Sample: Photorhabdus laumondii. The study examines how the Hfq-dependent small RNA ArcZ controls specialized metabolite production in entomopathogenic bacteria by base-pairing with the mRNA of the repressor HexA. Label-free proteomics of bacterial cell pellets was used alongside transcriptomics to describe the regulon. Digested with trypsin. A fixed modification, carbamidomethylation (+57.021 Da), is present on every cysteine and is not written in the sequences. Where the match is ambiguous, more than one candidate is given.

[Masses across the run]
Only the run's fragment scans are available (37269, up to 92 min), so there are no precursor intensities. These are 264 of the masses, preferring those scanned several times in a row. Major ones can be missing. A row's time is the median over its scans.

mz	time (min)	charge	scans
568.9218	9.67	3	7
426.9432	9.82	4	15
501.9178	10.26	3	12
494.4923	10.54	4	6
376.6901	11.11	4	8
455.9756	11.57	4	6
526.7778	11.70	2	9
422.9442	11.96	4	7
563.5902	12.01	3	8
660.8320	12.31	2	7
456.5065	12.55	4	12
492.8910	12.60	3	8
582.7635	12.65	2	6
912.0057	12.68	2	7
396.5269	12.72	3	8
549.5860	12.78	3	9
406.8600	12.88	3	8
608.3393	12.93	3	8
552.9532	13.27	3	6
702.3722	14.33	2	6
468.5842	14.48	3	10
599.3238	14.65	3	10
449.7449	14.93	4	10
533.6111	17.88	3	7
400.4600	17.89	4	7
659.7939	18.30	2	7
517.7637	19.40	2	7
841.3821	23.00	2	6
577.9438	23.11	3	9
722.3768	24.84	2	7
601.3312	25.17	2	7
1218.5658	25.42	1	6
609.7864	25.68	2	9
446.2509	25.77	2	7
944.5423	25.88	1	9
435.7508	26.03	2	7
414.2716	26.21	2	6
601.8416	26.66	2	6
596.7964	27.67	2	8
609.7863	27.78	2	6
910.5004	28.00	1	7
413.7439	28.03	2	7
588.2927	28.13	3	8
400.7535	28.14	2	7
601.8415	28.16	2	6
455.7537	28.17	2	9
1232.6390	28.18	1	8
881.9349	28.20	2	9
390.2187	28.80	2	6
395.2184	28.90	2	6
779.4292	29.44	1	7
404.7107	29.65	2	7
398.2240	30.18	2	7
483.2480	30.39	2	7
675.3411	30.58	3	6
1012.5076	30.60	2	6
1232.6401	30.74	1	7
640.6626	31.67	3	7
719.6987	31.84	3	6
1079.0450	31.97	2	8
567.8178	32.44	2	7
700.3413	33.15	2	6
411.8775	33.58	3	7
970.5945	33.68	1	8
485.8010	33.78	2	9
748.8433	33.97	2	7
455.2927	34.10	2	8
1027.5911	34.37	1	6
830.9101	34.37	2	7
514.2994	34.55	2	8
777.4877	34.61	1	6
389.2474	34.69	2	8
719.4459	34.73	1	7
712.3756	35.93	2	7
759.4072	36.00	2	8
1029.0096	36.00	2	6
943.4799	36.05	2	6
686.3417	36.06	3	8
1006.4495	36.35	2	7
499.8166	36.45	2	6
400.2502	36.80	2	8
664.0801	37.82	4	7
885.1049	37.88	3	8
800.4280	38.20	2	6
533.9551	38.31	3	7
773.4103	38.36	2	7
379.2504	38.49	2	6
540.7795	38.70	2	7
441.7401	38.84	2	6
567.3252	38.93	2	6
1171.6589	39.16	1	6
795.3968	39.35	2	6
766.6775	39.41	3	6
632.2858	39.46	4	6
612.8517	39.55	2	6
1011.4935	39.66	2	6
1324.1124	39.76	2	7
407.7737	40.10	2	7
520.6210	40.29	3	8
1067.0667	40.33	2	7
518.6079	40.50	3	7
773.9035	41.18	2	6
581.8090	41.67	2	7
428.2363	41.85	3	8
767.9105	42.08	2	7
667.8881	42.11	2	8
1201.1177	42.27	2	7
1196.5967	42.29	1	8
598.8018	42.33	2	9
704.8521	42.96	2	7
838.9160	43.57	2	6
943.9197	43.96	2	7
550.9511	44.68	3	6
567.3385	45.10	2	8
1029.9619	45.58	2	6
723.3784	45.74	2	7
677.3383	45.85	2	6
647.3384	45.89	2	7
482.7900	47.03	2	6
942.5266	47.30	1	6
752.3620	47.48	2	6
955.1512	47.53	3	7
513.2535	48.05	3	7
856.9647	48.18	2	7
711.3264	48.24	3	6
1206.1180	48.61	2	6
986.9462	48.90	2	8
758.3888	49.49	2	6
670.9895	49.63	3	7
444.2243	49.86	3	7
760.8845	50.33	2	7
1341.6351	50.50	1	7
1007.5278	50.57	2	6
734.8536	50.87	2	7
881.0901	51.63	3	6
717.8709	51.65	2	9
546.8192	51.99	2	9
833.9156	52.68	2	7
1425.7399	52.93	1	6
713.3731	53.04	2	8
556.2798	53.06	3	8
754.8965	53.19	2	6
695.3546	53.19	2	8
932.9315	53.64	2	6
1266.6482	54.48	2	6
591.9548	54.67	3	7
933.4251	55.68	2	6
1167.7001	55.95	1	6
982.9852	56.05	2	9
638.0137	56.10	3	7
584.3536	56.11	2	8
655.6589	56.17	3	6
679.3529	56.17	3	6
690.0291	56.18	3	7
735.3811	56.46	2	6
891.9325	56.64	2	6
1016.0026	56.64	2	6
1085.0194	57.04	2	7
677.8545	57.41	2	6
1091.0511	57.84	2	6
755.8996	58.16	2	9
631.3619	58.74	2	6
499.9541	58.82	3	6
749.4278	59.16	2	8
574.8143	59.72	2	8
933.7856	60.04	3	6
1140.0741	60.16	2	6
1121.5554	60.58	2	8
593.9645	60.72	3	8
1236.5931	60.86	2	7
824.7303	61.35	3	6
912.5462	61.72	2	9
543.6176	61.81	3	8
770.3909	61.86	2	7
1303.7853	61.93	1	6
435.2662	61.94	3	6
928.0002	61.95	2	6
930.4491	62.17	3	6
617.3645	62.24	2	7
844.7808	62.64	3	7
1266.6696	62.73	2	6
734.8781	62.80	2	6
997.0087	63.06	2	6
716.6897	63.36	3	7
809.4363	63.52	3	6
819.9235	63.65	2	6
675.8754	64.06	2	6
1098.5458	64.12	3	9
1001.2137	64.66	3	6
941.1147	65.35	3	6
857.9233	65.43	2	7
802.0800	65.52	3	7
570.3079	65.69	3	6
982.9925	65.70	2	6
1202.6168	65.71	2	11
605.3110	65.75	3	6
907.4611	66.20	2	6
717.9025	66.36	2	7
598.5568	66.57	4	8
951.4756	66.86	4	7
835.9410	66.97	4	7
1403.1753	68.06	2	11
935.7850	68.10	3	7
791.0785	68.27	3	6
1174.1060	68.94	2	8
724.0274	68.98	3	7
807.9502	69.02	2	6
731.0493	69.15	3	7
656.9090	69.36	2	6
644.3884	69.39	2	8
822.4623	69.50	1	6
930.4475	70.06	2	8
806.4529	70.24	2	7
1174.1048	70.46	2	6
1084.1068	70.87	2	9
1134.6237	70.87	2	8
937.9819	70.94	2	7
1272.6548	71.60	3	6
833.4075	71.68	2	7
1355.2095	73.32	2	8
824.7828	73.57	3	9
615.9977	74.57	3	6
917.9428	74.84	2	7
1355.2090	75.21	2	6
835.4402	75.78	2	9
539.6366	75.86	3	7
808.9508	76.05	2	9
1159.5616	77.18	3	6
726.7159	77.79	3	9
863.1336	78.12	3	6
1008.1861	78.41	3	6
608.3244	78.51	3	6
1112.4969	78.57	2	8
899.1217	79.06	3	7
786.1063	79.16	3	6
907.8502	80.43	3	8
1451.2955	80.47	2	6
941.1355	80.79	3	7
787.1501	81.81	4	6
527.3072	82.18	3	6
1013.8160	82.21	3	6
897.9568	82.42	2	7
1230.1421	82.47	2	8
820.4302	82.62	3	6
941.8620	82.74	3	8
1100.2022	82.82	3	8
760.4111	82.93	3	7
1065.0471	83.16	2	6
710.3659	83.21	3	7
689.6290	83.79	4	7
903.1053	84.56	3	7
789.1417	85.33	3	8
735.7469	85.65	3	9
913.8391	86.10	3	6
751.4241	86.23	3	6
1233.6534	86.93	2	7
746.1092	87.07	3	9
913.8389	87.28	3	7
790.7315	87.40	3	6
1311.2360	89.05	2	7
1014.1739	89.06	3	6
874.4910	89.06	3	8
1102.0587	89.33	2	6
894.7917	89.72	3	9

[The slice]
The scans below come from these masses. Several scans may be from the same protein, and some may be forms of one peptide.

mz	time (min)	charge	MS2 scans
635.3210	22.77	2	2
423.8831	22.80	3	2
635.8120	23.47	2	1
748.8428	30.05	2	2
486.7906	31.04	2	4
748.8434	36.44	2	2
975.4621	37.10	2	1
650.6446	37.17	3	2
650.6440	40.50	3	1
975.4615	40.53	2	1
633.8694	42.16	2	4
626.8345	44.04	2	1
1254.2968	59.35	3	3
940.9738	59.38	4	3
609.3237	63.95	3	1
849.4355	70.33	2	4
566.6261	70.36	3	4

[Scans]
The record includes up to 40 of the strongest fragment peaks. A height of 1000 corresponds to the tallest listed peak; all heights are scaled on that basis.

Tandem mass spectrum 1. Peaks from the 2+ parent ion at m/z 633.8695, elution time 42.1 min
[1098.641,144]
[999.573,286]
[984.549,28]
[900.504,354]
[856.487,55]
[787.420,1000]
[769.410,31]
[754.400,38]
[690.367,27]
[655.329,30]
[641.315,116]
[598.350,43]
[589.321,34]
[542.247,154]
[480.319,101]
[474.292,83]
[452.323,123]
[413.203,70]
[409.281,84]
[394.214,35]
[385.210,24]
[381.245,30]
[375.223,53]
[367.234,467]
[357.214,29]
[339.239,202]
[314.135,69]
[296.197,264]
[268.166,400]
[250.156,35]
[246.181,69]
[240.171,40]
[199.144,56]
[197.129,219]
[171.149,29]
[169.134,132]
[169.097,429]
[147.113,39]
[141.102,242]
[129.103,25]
Rank 1: APVVIPTDVEVK (high, 99%)
Peak assignments: y1-H2O = 129.103, a2 = 141.102, y1 = 147.113, b2 = 169.097, int(PV-CO) = 169.134, int(VV-CO) = 171.149, int(PV) = 197.129, int(VV) = 199.144, a3 = 240.171, y2 = 246.181, b3-H2O = 250.156, b3 = 268.166, int(PVV) = 296.197, int(PTD) = 314.135, a4 = 339.239, y3-H2O = 357.214, b4 = 367.234, y3 = 375.223, y7-H2O 2+ = 385.210, y7 2+ = 394.214, int(PVVI) = 409.281, int(PTDV) = 413.203, a5 = 452.323, y4 = 474.292, b5 = 480.319, int(PTDVE) = 542.247, y5 = 589.321, y11 2+ = 598.350, int(PTDVEV) = 641.315, y6 = 690.367, y7-H2O = 769.410, y7 = 787.420, y8 = 900.504, y9 = 999.573, y10 = 1098.641

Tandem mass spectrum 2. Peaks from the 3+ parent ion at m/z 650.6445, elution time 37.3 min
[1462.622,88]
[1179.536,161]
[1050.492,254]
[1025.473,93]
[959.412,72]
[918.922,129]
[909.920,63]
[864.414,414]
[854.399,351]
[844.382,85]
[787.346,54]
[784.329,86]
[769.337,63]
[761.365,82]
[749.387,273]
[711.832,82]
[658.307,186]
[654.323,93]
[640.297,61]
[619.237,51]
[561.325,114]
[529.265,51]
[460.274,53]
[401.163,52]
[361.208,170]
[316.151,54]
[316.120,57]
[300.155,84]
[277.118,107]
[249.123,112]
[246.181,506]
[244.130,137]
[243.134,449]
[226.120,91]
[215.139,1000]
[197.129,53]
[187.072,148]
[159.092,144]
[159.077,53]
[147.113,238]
Rank 1: LEGEVDKEWN[+0.9840]GMTVDVK (high, 99%)
Peak assignments: y1 = 147.113, int(EG-CO) = 159.077, imm. W = 159.092, int(EG) = 187.072, a2 = 215.139, b2 = 243.134, int(DK) = 244.130, y2 = 246.181, b3 = 300.155, int(TVD) = 316.151, y3 = 361.208, int(GEVD) = 401.163, y4 = 460.274, y5 = 561.325, y11 2+ = 654.323, y12 2+ = 711.832, y7 = 749.387, y13 2+ = 761.365, y15 2+ = 854.399, y8 = 864.414, y16-H2O 2+ = 909.920, y16 2+ = 918.922, y9 = 1050.492, y10 = 1179.536

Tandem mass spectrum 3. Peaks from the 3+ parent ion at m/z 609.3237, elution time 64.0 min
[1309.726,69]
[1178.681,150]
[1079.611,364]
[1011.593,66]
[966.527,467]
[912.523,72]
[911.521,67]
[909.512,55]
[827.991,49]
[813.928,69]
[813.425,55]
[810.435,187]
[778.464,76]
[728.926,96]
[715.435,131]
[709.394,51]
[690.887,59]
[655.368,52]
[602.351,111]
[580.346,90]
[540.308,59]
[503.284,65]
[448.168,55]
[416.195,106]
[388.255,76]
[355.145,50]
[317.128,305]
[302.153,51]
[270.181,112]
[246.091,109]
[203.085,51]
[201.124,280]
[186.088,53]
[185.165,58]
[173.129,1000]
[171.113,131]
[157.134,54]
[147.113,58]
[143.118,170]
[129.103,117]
Rank 1: SLMNAMVIGVTEGFTKK (high, 99%)
Peak assignments: y1-H2O = 129.103, y1 = 147.113, a2 = 173.129, int(NA) = 186.088, b2 = 201.124, int(AM) = 203.085, int(MN) = 246.091, int(AMV) = 302.153, int(MNA) = 317.128, int(NAMV) = 416.195, int(MNAM) = 448.168, y10 2+ = 540.308, y5 = 580.346, y12 2+ = 655.368, y13 2+ = 690.887, y6 = 709.394, y7 = 810.435, y15 2+ = 813.425, y15 2+ M+1 = 813.928, y8 = 909.512, y9 = 966.527, y10 = 1079.611, y11 = 1178.681, y12 = 1309.726
Looks chimeric with: GIVVAIDKDVVLVDAGLK [z=3] - b2 = 171.113, b3 = 270.181, y4 = 388.255, y5 = 503.284, y6 = 602.351, y7 = 715.435, b9 = 911.521

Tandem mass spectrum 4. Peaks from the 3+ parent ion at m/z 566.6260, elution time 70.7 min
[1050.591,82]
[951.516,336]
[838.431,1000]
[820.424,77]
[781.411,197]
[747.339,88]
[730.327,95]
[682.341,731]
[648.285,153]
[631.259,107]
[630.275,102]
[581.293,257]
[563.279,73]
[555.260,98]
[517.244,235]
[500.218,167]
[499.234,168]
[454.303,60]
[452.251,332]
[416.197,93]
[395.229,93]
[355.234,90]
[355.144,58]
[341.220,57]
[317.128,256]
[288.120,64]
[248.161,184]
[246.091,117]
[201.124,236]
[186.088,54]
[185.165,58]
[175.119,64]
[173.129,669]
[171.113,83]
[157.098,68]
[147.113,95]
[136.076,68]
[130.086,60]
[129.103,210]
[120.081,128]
Compared with scan 3, this peptide measures about 128.09 Da lighter. Shared peaks include that scan's b2 and y1. Shifted by that mass: scan 3's y5 to 452.251 (y4 here), y6 to 581.293 (y5 here), y7 to 682.341 (y6 here), y8 to 781.411 (y7 here), y9 to 838.431 (y8 here).
Rank 1: SLMNAMVIGVTEGFTK (high, 99%)
Peak assignments: imm. F = 120.081, y1-H2O = 129.103, y1-NH3 = 130.086, y1 = 147.113, int(GV) = 157.098, int(IG) = 171.113, a2 = 173.129, int(NA) = 186.088, b2 = 201.124, int(MN) = 246.091, y2 = 248.161, int(TEG) = 288.120, int(MNA) = 317.128, y3 = 395.229, int(NAMV) = 416.197, y4 = 452.251, b5-H2O = 499.234, b5-NH3 = 500.218, b5 = 517.244, y5-H2O = 563.279, y5 = 581.293, b6-H2O = 630.275, b6-NH3 = 631.259, b6 = 648.285, y6 = 682.341, b7-NH3 = 730.327, y7 = 781.411, y8-H2O = 820.424, y8 = 838.431, y9 = 951.516, y10 = 1050.591

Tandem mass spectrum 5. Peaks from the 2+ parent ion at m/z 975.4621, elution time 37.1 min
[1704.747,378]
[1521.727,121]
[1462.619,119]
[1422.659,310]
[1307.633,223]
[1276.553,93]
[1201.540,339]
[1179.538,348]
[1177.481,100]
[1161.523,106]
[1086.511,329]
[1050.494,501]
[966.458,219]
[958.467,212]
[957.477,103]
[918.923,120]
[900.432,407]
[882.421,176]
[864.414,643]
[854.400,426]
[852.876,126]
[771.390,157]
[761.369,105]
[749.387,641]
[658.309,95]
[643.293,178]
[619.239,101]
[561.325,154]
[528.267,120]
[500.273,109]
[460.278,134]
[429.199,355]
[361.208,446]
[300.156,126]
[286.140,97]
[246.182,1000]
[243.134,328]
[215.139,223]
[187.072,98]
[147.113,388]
The same neutral mass as scan 2, in a different charge state and at about the same time. The peaks in common include that scan's y5, y7, y8, y9, y10, y13 2+, y15 2+ and y16 2+.
Rank 1: LEGEVDKEWN[+0.9840]GMTVDVK (high, 99%)
Peak assignments: y1 = 147.113, int(EG) = 187.072, a2 = 215.139, b2 = 243.134, y2 = 246.182, int(GEV) = 286.140, b3 = 300.156, y3 = 361.208, b4 = 429.199, y4 = 460.278, a5 = 500.273, b5 = 528.267, y5 = 561.325, b6 = 643.293, y7 = 749.387, y13 2+ = 761.369, b7 = 771.390, b15 2+ = 852.876, y15 2+ = 854.400, y8 = 864.414, b8-H2O = 882.421, b8 = 900.432, y16 2+ = 918.923, precursor-H2O 2+ = 966.458, y9 = 1050.494, b9 = 1086.511, y10-H2O = 1161.523, y10 = 1179.538, b10 = 1201.540, y11 = 1307.633, y12 = 1422.659, y13 = 1521.727, b15 = 1704.747

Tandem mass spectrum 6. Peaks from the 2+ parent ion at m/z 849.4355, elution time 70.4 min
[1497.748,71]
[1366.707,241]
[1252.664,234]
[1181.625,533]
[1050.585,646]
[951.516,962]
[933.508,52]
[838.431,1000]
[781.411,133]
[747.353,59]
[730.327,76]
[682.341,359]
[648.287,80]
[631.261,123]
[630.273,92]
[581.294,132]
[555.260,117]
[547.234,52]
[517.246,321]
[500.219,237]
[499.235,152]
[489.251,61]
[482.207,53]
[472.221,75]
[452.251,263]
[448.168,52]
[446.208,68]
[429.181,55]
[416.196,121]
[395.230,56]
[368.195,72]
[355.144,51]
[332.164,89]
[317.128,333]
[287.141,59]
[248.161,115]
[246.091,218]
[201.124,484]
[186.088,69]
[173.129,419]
The same neutral mass as scan 4, in a different charge state and at about the same time. Recurring here: that scan's y3, y4, y5, y6, y7, y8, y9 and y10.
Rank 1: SLMNAMVIGVTEGFTK (high, 99%)
Peak assignments: a2 = 173.129, int(NA) = 186.088, b2 = 201.124, int(MN) = 246.091, y2 = 248.161, int(MNA) = 317.128, b3 = 332.164, y3 = 395.230, int(NAMV) = 416.196, b4-NH3 = 429.181, b4 = 446.208, int(MNAM) = 448.168, y4 = 452.251, a5 = 489.251, b5-H2O = 499.235, b5-NH3 = 500.219, b5 = 517.246, y5 = 581.294, b6-H2O = 630.273, b6-NH3 = 631.261, b6 = 648.287, y6 = 682.341, b7-NH3 = 730.327, b7 = 747.353, y7 = 781.411, y8 = 838.431, y9-H2O = 933.508, y9 = 951.516, y10 = 1050.585, y11 = 1181.625, y12 = 1252.664, y13 = 1366.707, y14 = 1497.748

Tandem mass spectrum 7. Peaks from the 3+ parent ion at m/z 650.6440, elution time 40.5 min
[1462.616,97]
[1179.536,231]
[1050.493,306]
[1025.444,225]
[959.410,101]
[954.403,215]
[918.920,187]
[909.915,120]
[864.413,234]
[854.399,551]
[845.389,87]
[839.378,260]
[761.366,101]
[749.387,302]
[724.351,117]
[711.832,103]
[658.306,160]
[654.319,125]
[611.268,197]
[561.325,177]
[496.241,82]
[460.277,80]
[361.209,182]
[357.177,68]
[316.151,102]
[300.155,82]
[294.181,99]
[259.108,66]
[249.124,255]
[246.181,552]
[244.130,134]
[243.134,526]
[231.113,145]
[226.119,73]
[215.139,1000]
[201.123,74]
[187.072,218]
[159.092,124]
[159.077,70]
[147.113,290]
Same neutral mass as scan 5, in a different charge state, but 3 min later. The peaks in common include that scan's y5, y7, y8, y9, y10, y13 2+, y15 2+ and y16 2+.
Rank 1: LEGEVDKEWN[+0.9840]GMTVDVK (high, 99%)
Peak assignments: y1 = 147.113, int(EG-CO) = 159.077, imm. W = 159.092, int(EG) = 187.072, int(TV) = 201.123, a2 = 215.139, b2 = 243.134, int(DK) = 244.130, y2 = 246.181, b3 = 300.155, int(TVD) = 316.151, y3 = 361.209, y4 = 460.277, y5 = 561.325, y11 2+ = 654.319, y12 2+ = 711.832, y7 = 749.387, y13 2+ = 761.366, y15-H2O 2+ = 845.389, y15 2+ = 854.399, y8 = 864.413, y16-H2O 2+ = 909.915, y16 2+ = 918.920, y9 = 1050.493, y10 = 1179.536

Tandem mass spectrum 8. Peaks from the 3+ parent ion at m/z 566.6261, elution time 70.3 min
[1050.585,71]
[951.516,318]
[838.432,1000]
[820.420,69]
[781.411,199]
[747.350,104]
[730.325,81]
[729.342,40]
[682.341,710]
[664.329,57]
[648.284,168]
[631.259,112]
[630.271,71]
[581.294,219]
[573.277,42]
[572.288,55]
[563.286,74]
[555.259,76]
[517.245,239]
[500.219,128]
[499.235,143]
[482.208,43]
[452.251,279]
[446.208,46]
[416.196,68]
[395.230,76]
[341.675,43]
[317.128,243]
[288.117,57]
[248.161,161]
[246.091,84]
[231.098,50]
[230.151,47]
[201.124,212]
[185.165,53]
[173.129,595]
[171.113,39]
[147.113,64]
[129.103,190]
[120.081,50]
The same neutral mass as scan 6, in a different charge state and at about the same time. Recurring here: that scan's y3, y4, y5, y6, y7, y8, y9 and y10.
Rank 1: SLMNAMVIGVTEGFTK (high, 99%)
Peak assignments: imm. F = 120.081, y1-H2O = 129.103, y1 = 147.113, int(IG) = 171.113, a2 = 173.129, b2 = 201.124, y2-H2O = 230.151, int(TE) = 231.098, int(MN) = 246.091, y2 = 248.161, int(TEG) = 288.117, int(MNA) = 317.128, y6 2+ = 341.675, y3 = 395.230, int(NAMV) = 416.196, b4 = 446.208, y4 = 452.251, b5-H2O = 499.235, b5-NH3 = 500.219, b5 = 517.245, y5-H2O = 563.286, y5 = 581.294, b6-H2O = 630.271, b6-NH3 = 631.259, b6 = 648.284, y6-H2O = 664.329, y6 = 682.341, b7-H2O = 729.342, b7-NH3 = 730.325, b7 = 747.350, y7 = 781.411, y8-H2O = 820.420, y8 = 838.432, y9 = 951.516, y10 = 1050.585

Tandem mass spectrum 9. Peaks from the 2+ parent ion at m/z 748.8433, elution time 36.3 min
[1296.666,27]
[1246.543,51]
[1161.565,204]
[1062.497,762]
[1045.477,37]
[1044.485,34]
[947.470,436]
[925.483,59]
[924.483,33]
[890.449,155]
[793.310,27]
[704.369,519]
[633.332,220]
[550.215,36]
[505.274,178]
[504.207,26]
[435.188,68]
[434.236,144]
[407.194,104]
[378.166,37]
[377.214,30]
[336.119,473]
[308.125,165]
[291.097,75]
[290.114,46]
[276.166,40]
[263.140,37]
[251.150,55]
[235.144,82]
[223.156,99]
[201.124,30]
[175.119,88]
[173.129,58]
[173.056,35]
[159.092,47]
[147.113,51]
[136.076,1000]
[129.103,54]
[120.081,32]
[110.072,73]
Rank 1: DGYVDGWAQAGTTR (high, 99%)
Peak assignments: imm. Y = 136.076, imm. W = 159.092, b2 = 173.056, y1 = 175.119, int(YV-CO) = 235.144, int(YV) = 263.140, y2 = 276.166, a3 = 308.125, b3 = 336.119, y3 = 377.214, int(YVD) = 378.166, a4 = 407.194, y4 = 434.236, b4 = 435.188, y5 = 505.274, b5 = 550.215, y6 = 633.332, y7 = 704.369, b7 = 793.310, y8 = 890.449, y9 = 947.470, y10-H2O = 1044.485, y10-H2O M+1 = 1045.477, y10 = 1062.497, y11 = 1161.565

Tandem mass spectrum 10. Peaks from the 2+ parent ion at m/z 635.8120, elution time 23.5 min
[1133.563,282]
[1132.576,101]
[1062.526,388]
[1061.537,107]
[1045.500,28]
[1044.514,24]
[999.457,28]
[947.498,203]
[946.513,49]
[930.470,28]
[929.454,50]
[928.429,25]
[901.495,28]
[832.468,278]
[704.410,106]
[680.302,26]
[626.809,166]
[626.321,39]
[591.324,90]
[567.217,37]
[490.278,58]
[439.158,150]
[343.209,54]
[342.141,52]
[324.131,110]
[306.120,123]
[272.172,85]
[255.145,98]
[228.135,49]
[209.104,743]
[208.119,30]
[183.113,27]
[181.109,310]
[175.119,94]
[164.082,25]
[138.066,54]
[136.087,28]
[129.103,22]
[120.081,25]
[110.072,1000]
Rank 1: HADN[+0.9840]QLTFAPR (high, 99%)
Peak assignments: imm. H = 110.072, imm. F = 120.081, y1 = 175.119, a2 = 181.109, b2 = 209.104, y2-NH3 = 255.145, y2 = 272.172, b3-H2O = 306.120, b3 = 324.131, y3 = 343.209, b4 = 439.158, y4 = 490.278, b5 = 567.217, y5 = 591.324, precursor-H2O 2+ = 626.809, b6 = 680.302, y6 = 704.410, y7 = 832.468, y8-NH3 = 930.470, y8 = 947.498, b9 = 999.457, y9-H2O = 1044.514, y9-NH3 = 1045.500, y9 = 1062.526, y10 = 1133.563

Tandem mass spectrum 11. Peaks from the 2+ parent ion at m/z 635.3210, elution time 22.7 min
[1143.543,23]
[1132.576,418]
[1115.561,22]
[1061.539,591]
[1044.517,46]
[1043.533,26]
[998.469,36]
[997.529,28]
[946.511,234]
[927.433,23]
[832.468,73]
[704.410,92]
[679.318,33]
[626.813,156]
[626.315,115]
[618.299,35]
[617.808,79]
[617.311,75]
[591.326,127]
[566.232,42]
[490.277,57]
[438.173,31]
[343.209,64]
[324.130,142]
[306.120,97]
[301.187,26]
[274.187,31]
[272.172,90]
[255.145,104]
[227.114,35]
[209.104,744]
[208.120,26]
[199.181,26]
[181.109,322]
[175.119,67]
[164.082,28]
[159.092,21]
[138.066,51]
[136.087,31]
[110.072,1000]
Against scan 10, this peptide measures about 0.98 Da lighter. Shared peaks include that scan's b3, y1, y2, y3, y4, y5, y6 and y7. Shifted by that mass: scan 10's b4 to 438.173, b5 to 566.232, b6 to 679.318, b9 to 998.469, y8 to 946.511.
Rank 1: HADNQLTFAPR (high, 99%)
Peak assignments: imm. H = 110.072, y1 = 175.119, a2 = 181.109, b2 = 209.104, y2-NH3 = 255.145, y2 = 272.172, b3-H2O = 306.120, b3 = 324.130, y3 = 343.209, b4 = 438.173, y4 = 490.277, b5 = 566.232, y5 = 591.326, precursor-H2O 2+ = 626.315, precursor-NH3 2+ = 626.813, b6 = 679.318, y6 = 704.410, y7 = 832.468, b8 = 927.433, y8 = 946.511, b9 = 998.469, y9-H2O = 1043.533, y9-NH3 = 1044.517, y9 = 1061.539, y10 = 1132.576

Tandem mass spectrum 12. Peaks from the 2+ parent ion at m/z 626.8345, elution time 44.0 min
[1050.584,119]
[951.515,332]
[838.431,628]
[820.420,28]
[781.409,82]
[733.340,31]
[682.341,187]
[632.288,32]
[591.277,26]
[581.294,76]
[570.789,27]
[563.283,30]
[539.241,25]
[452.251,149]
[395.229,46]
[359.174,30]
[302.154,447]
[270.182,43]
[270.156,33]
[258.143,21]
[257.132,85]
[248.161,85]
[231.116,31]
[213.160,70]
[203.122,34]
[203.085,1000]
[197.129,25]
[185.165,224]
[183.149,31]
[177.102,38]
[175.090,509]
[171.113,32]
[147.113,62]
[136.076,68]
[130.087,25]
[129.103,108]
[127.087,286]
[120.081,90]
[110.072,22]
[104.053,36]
Compared with scan 4, this peptide measures about 445.20 Da lighter. The peaks in common include that scan's y3, y4, y5, y6, y7, y8, y9 and y10. Shifted by that mass: scan 4's b6 to 203.085 (b2 here).
Rank 1: AMVIGVTEGFTK (high, 99%)
Peak assignments: imm. M = 104.053, imm. F = 120.081, y1-H2O = 129.103, y1-NH3 = 130.087, y1 = 147.113, int(IG) = 171.113, a2 = 175.090, int(VI-CO) = 185.165, b2 = 203.085, int(MV-CO) = 203.122, int(VI) = 213.160, int(MV) = 231.116, y2 = 248.161, int(GVT) = 258.143, int(VIG) = 270.182, b3 = 302.154, y3 = 395.229, y4 = 452.251, y5-H2O = 563.283, y5 = 581.294, y6 = 682.341, y7 = 781.409, y8-H2O = 820.420, y8 = 838.431, y9 = 951.515, y10 = 1050.584

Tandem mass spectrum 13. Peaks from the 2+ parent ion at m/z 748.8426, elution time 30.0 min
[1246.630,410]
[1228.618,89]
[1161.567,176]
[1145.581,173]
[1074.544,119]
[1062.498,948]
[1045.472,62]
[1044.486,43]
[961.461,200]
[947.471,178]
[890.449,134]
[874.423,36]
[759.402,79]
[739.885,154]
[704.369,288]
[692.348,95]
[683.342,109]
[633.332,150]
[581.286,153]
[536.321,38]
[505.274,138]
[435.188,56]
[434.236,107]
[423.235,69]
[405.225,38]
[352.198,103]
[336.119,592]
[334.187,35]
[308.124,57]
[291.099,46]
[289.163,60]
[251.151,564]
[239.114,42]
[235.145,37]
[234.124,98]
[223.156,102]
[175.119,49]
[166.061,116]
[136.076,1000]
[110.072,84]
Same precursor as scan 9, but 6 min earlier. The peaks in common include scan 9's y4, y5, y6, y7, y8, y9, y10 and y11.
Rank 1: DGYVDGWAQAGTTR (high, 99%)
Peak assignments: imm. Y = 136.076, y1 = 175.119, a3 = 308.124, b3 = 336.119, y4 = 434.236, b4 = 435.188, y5 = 505.274, y11 2+ = 581.286, y6 = 633.332, y7 = 704.369, y8 = 890.449, y9 = 947.471, y10-H2O = 1044.486, y10 = 1062.498, y11 = 1161.567
Looks chimeric with: LHTAISDLEVENR [z=2] - b2 = 251.151, y2 = 289.163, b3 = 352.198, b4 = 423.235, b5 = 536.321, y6 = 759.402, y7 = 874.423, y8 = 961.461, y9 = 1074.544, y10 = 1145.581, y11 = 1246.630

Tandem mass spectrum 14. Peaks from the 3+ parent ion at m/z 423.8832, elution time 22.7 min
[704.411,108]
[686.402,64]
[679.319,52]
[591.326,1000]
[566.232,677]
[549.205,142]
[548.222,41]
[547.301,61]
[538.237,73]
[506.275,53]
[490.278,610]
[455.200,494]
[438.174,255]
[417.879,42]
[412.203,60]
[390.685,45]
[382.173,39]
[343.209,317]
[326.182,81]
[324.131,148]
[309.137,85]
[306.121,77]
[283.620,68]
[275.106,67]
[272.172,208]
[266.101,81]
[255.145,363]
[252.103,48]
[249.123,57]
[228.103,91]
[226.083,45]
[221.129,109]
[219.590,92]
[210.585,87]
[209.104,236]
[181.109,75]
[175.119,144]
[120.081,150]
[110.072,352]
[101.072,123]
Same neutral mass as scan 11, in a different charge state and at about the same time. Shared peaks include that scan's b5, b6, y1, y2, y3, y4, y5 and y6.
Rank 1: HADNQLTFAPR (high, 99%)
Peak assignments: imm. Q = 101.072, imm. H = 110.072, imm. F = 120.081, y1 = 175.119, a2 = 181.109, b2 = 209.104, b4-H2O 2+ = 210.585, b4 2+ = 219.590, int(TF-CO) = 221.129, int(TF) = 249.123, y2-NH3 = 255.145, y2 = 272.172, b5-NH3 2+ = 275.106, b5 2+ = 283.620, b3-H2O = 306.121, b3 = 324.131, y3-NH3 = 326.182, y3 = 343.209, b7-NH3 2+ = 382.173, b7 2+ = 390.685, precursor-H2O 3+ = 417.879, b4 = 438.174, y4 = 490.278, a5 = 538.237, b5-H2O = 548.222, b5-NH3 = 549.205, b5 = 566.232, y5 = 591.326, b6 = 679.319, y6-H2O = 686.402, y6 = 704.411

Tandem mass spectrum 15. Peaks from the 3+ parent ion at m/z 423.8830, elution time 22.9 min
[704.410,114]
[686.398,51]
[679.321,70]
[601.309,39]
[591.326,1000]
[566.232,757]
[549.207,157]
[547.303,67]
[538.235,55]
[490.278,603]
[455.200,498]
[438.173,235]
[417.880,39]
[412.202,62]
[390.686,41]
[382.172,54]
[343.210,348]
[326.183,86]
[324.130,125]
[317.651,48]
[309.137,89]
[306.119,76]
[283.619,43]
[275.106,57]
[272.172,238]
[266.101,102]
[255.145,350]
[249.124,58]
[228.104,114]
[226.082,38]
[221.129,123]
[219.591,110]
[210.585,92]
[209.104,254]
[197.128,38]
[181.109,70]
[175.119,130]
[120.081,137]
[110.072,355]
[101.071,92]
Same neutral mass as scan 11, at another charge and at about the same time. Recurring here: scan 11's b5, b6, y1, y2, y3, y4, y5 and y6.
Rank 1: HADNQLTFAPR (high, 99%)
Peak assignments: imm. Q = 101.071, imm. H = 110.072, imm. F = 120.081, y1 = 175.119, a2 = 181.109, b2 = 209.104, b4-H2O 2+ = 210.585, b4 2+ = 219.591, int(TF-CO) = 221.129, int(TF) = 249.124, y2-NH3 = 255.145, y2 = 272.172, b5-NH3 2+ = 275.106, b5 2+ = 283.619, b3-H2O = 306.119, b3 = 324.130, y3-NH3 = 326.183, y3 = 343.210, b7-NH3 2+ = 382.172, b7 2+ = 390.686, precursor-H2O 3+ = 417.880, b4 = 438.173, y4 = 490.278, a5 = 538.235, b5-NH3 = 549.207, b5 = 566.232, y5 = 591.326, b6 = 679.321, y6-H2O = 686.398, y6 = 704.410

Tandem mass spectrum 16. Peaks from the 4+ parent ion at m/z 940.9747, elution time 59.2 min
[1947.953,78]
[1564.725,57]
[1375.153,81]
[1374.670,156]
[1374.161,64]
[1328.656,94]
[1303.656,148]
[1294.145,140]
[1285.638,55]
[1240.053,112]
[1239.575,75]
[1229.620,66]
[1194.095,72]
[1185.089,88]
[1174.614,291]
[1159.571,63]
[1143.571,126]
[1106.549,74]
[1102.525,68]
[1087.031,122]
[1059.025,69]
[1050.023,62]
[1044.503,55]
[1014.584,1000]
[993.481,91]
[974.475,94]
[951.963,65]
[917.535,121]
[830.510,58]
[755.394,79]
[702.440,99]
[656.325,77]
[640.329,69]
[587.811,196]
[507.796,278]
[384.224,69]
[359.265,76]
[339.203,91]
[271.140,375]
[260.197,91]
Rank 1: GNVINMSLGFSHPVDHELPAGITAECPSQTEIVLK (fairly high, 90%)
Peak assignments: y2 = 260.197, b3 = 271.140, int(LPAG) = 339.203, y3 = 359.265, b4 = 384.224, y9 2+ = 507.796, y10 2+ = 587.811, int(PSQTEI) = 656.325, y6 = 702.440, y8 = 917.535, b18 2+ = 974.475, y9 = 1014.584, b21 2+ = 1087.031, b22 2+ = 1143.571, y10 = 1174.614, b23-H2O 2+ = 1185.089, b23 2+ = 1194.095, b24 2+ = 1229.620, y11-H2O = 1285.638, b25 2+ = 1294.145, y11 = 1303.656, b26 2+ = 1374.161, b26 2+ M+1 = 1374.670, b26 2+ M+2 = 1375.153, b18 = 1947.953

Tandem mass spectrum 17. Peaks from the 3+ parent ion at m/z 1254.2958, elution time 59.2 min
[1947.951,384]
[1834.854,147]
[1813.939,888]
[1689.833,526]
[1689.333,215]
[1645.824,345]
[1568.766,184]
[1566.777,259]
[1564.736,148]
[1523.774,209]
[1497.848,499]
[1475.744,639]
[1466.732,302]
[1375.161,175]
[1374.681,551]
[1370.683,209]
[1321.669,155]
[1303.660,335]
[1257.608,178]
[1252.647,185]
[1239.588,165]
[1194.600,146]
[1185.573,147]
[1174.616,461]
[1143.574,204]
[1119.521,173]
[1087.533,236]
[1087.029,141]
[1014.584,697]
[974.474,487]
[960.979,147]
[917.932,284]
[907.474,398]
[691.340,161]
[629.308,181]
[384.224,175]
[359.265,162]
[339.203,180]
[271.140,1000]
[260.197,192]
Same neutral mass as scan 16, in a different charge state and at about the same time. Shared peaks include that scan's b18 2+, b21 2+, b22 2+, y2, y3, y9, y10 and y11.
Rank 1: GNVINMSLGFSHPVDHELPAGITAECPSQTEIVLK (high, 99%)
Peak assignments: y2 = 260.197, b3 = 271.140, int(LPAG) = 339.203, y3 = 359.265, b4 = 384.224, b6 = 629.308, int(PVDHEL) = 691.340, y17 2+ = 907.474, b17 2+ = 917.932, b18 2+ = 974.474, y9 = 1014.584, b21 2+ = 1087.029, b21 2+ M+1 = 1087.533, b22 2+ = 1143.574, y10 = 1174.616, b23-NH3 2+ = 1185.573, b12-H2O = 1239.588, y23 2+ = 1252.647, b12 = 1257.608, y11 = 1303.660, y27 2+ = 1466.732, y13 = 1475.744, y29 2+ = 1566.777, b15 = 1568.766, y31 2+ = 1689.333, y31 2+ M+1 = 1689.833, y17 = 1813.939, b17 = 1834.854, b18 = 1947.951

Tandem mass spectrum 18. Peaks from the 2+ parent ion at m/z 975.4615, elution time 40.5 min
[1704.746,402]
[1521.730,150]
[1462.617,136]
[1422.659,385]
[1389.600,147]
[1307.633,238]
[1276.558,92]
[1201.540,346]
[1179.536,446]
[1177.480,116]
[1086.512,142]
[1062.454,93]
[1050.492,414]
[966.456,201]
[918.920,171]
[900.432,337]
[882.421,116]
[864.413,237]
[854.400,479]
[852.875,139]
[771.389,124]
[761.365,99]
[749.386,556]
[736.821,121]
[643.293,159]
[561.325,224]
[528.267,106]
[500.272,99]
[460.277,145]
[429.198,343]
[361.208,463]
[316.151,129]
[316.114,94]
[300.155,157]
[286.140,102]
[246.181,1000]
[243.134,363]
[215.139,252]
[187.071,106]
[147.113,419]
The same precursor as scan 5, but 3 min later. The peaks in common include that scan's y9, y10, y11, y12, y13, y13 2+, y15 2+ and y16 2+.
Rank 1: LEGEVDKEWN[+0.9840]GMTVDVK (high, 99%)
Peak assignments: y1 = 147.113, int(EG) = 187.071, a2 = 215.139, b2 = 243.134, y2 = 246.181, int(GEV) = 286.140, b3 = 300.155, int(EGE) = 316.114, int(TVD) = 316.151, y3 = 361.208, b4 = 429.198, y4 = 460.277, a5 = 500.272, b5 = 528.267, y5 = 561.325, b6 = 643.293, b13-H2O 2+ = 736.821, y7 = 749.386, y13 2+ = 761.365, b7 = 771.389, b15 2+ = 852.875, y15 2+ = 854.400, y8 = 864.413, b8-H2O = 882.421, b8 = 900.432, y16 2+ = 918.920, precursor-H2O 2+ = 966.456, y9 = 1050.492, b9 = 1086.512, y10 = 1179.536, b10 = 1201.540, y11 = 1307.633, b12 = 1389.600, y12 = 1422.659, y13 = 1521.730, b15 = 1704.746

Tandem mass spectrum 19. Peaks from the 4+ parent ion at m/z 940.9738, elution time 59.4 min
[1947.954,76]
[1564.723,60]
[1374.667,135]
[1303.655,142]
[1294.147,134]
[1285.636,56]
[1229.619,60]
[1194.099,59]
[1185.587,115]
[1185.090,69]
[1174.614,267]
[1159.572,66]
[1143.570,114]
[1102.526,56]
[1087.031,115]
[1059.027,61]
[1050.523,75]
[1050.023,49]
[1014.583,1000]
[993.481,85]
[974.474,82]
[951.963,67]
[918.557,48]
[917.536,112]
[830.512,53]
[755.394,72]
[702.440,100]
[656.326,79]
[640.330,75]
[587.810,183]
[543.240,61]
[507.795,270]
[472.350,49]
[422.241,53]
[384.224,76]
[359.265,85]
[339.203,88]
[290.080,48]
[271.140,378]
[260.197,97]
The same neutral mass as scan 17, at another charge and at about the same time. Shared peaks include scan 17's b18 2+, b21 2+, b22 2+, y2, y3, y9, y10 and y11.
Rank 1: GNVINMSLGFSHPVDHELPAGITAECPSQTEIVLK (fairly high, 90%)
Peak assignments: y2 = 260.197, b3 = 271.140, int(EC) = 290.080, int(LPAG) = 339.203, y3 = 359.265, b4 = 384.224, y4 = 472.350, y9 2+ = 507.795, int(PSQTE) = 543.240, y10 2+ = 587.810, int(PSQTEI) = 656.326, y6 = 702.440, y8 = 917.536, b18 2+ = 974.474, y9 = 1014.583, b21 2+ = 1087.031, b11-H2O = 1102.526, b22 2+ = 1143.570, y10 = 1174.614, b23-H2O 2+ = 1185.090, b23-NH3 2+ = 1185.587, b23 2+ = 1194.099, b24 2+ = 1229.619, y11-H2O = 1285.636, y11 = 1303.655, b18 = 1947.954

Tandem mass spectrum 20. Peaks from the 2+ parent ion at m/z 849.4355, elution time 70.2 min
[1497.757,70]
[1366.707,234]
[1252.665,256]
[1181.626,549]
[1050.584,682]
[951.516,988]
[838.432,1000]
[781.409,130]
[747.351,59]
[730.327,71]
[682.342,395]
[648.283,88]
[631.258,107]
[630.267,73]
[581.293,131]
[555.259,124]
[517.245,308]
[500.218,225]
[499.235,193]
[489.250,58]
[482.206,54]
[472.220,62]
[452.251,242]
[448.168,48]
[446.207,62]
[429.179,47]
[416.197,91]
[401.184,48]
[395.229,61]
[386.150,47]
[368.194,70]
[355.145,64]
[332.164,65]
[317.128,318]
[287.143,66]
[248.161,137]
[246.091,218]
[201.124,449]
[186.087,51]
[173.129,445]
The same precursor as scan 6 and at about the same time. Shared peaks include scan 6's y7, y8, y9, y10, y11, y12, y13 and y14.
Rank 1: SLMNAMVIGVTEGFTK (high, 99%)
Peak assignments: a2 = 173.129, int(NA) = 186.087, b2 = 201.124, int(MN) = 246.091, y2 = 248.161, int(MNA) = 317.128, b3 = 332.164, y3 = 395.229, int(NAMV) = 416.197, b4-NH3 = 429.179, b4 = 446.207, int(MNAM) = 448.168, y4 = 452.251, a5 = 489.250, b5-H2O = 499.235, b5-NH3 = 500.218, b5 = 517.245, y5 = 581.293, b6-NH3 = 631.258, b6 = 648.283, y6 = 682.342, b7-NH3 = 730.327, b7 = 747.351, y7 = 781.409, y8 = 838.432, y9 = 951.516, y10 = 1050.584, y11 = 1181.626, y12 = 1252.665, y13 = 1366.707, y14 = 1497.757

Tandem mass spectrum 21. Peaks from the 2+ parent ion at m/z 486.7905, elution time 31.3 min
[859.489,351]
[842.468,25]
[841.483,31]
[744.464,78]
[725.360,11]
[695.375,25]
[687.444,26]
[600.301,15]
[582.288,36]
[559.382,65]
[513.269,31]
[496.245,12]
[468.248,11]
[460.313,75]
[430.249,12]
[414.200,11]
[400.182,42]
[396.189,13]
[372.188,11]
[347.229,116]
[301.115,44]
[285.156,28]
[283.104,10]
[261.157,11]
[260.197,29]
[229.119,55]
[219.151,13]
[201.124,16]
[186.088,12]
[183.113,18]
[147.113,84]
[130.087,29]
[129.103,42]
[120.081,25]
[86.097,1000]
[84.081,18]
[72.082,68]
Rank 1: LDGQVISIK (high, 99%)
Peak assignments: imm. V = 72.082, imm. K-NH3 = 84.081, imm. L/I = 86.097, y1-H2O = 129.103, y1-NH3 = 130.087, y1 = 147.113, int(GQ) = 186.088, a2 = 201.124, b2 = 229.119, y2 = 260.197, int(GQV) = 285.156, int(DGQ) = 301.115, y3 = 347.229, b4-H2O = 396.189, int(DGQV) = 400.182, b4 = 414.200, y8 2+ = 430.249, y4 = 460.313, b5-NH3 = 496.245, b5 = 513.269, y5 = 559.382, y6 = 687.444, b7-H2O = 695.375, y7 = 744.464, y8-H2O = 841.483, y8-NH3 = 842.468, y8 = 859.489

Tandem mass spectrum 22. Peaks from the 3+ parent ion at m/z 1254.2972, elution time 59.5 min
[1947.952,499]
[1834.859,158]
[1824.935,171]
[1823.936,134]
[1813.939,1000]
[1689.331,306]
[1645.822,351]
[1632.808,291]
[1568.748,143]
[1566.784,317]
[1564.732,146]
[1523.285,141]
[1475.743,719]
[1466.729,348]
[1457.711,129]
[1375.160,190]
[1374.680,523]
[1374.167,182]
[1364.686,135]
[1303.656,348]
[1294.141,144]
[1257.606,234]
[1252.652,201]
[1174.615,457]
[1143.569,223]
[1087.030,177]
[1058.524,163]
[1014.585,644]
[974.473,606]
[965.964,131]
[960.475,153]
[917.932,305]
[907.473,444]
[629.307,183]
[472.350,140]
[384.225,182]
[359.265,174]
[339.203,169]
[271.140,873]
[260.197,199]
The same neutral mass as scan 16, in a different charge state and at about the same time. The peaks in common include scan 16's b21 2+, b22 2+, b25 2+, y2, y3, y9, y10 and y11.
Rank 1: GNVINMSLGFSHPVDHELPAGITAECPSQTEIVLK (high, 99%)
Peak assignments: y2 = 260.197, b3 = 271.140, int(LPAG) = 339.203, y3 = 359.265, b4 = 384.225, y4 = 472.350, b6 = 629.307, y17 2+ = 907.473, b17 2+ = 917.932, b18-NH3 2+ = 965.964, b18 2+ = 974.473, y9 = 1014.585, b20 2+ = 1058.524, b21 2+ = 1087.030, b22 2+ = 1143.569, y10 = 1174.615, b12 = 1257.606, b25 2+ = 1294.141, y11 = 1303.656, y25 2+ = 1364.686, y27 2+ = 1466.729, y13 = 1475.743, y28 2+ = 1523.285, y29 2+ = 1566.784, b15 = 1568.748, y31 2+ = 1689.331, y17 = 1813.939, b17 = 1834.859, b18 = 1947.952

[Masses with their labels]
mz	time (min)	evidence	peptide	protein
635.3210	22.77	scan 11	HADNQLTFAPR	rplF
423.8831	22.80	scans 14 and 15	HADNQLTFAPR	rplF
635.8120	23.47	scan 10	HADN[+0.9840]QLTFAPR	rplF
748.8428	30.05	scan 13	DGYVDGWAQAGTTR	rplF
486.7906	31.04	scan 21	LDGQVISIK	rplF
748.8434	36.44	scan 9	DGYVDGWAQAGTTR	rplF
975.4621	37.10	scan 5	LEGEVDKEWN[+0.9840]GMTVDVK	YgiW/YdeI family stress tolerance OB fold protein (A0A6L9JID1)
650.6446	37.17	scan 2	LEGEVDKEWN[+0.9840]GMTVDVK	YgiW/YdeI family stress tolerance OB fold protein (A0A6L9JID1)
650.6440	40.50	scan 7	LEGEVDKEWN[+0.9840]GMTVDVK	YgiW/YdeI family stress tolerance OB fold protein (A0A6L9JID1)
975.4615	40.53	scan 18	LEGEVDKEWN[+0.9840]GMTVDVK	YgiW/YdeI family stress tolerance OB fold protein (A0A6L9JID1)
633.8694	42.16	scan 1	APVVIPTDVEVK	rplF
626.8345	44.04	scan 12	AMVIGVTEGFTK	rplF
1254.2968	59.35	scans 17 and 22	GNVINMSLGFSHPVDHELPAGITAECPSQTEIVLK	rplF
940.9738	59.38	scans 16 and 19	GNVINMSLGFSHPVDHELPAGITAECPSQTEIVLK	rplF
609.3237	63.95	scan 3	SLMNAMVIGVTEGFTKK	rplF
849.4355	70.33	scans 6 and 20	SLMNAMVIGVTEGFTK	rplF
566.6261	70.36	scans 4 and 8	SLMNAMVIGVTEGFTK	rplF

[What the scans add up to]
- Scans 1, 3, 4, 6, 8, 9, 10, 11, 12, 13, 14, 15, 16, 17, 19, 20, 21 and 22: 8 peptides of Large ribosomal subunit protein uL6 (rplF, Q7MYG6). These scans cover residues 7-27, 45-86 and 100-134 of its 177 residues.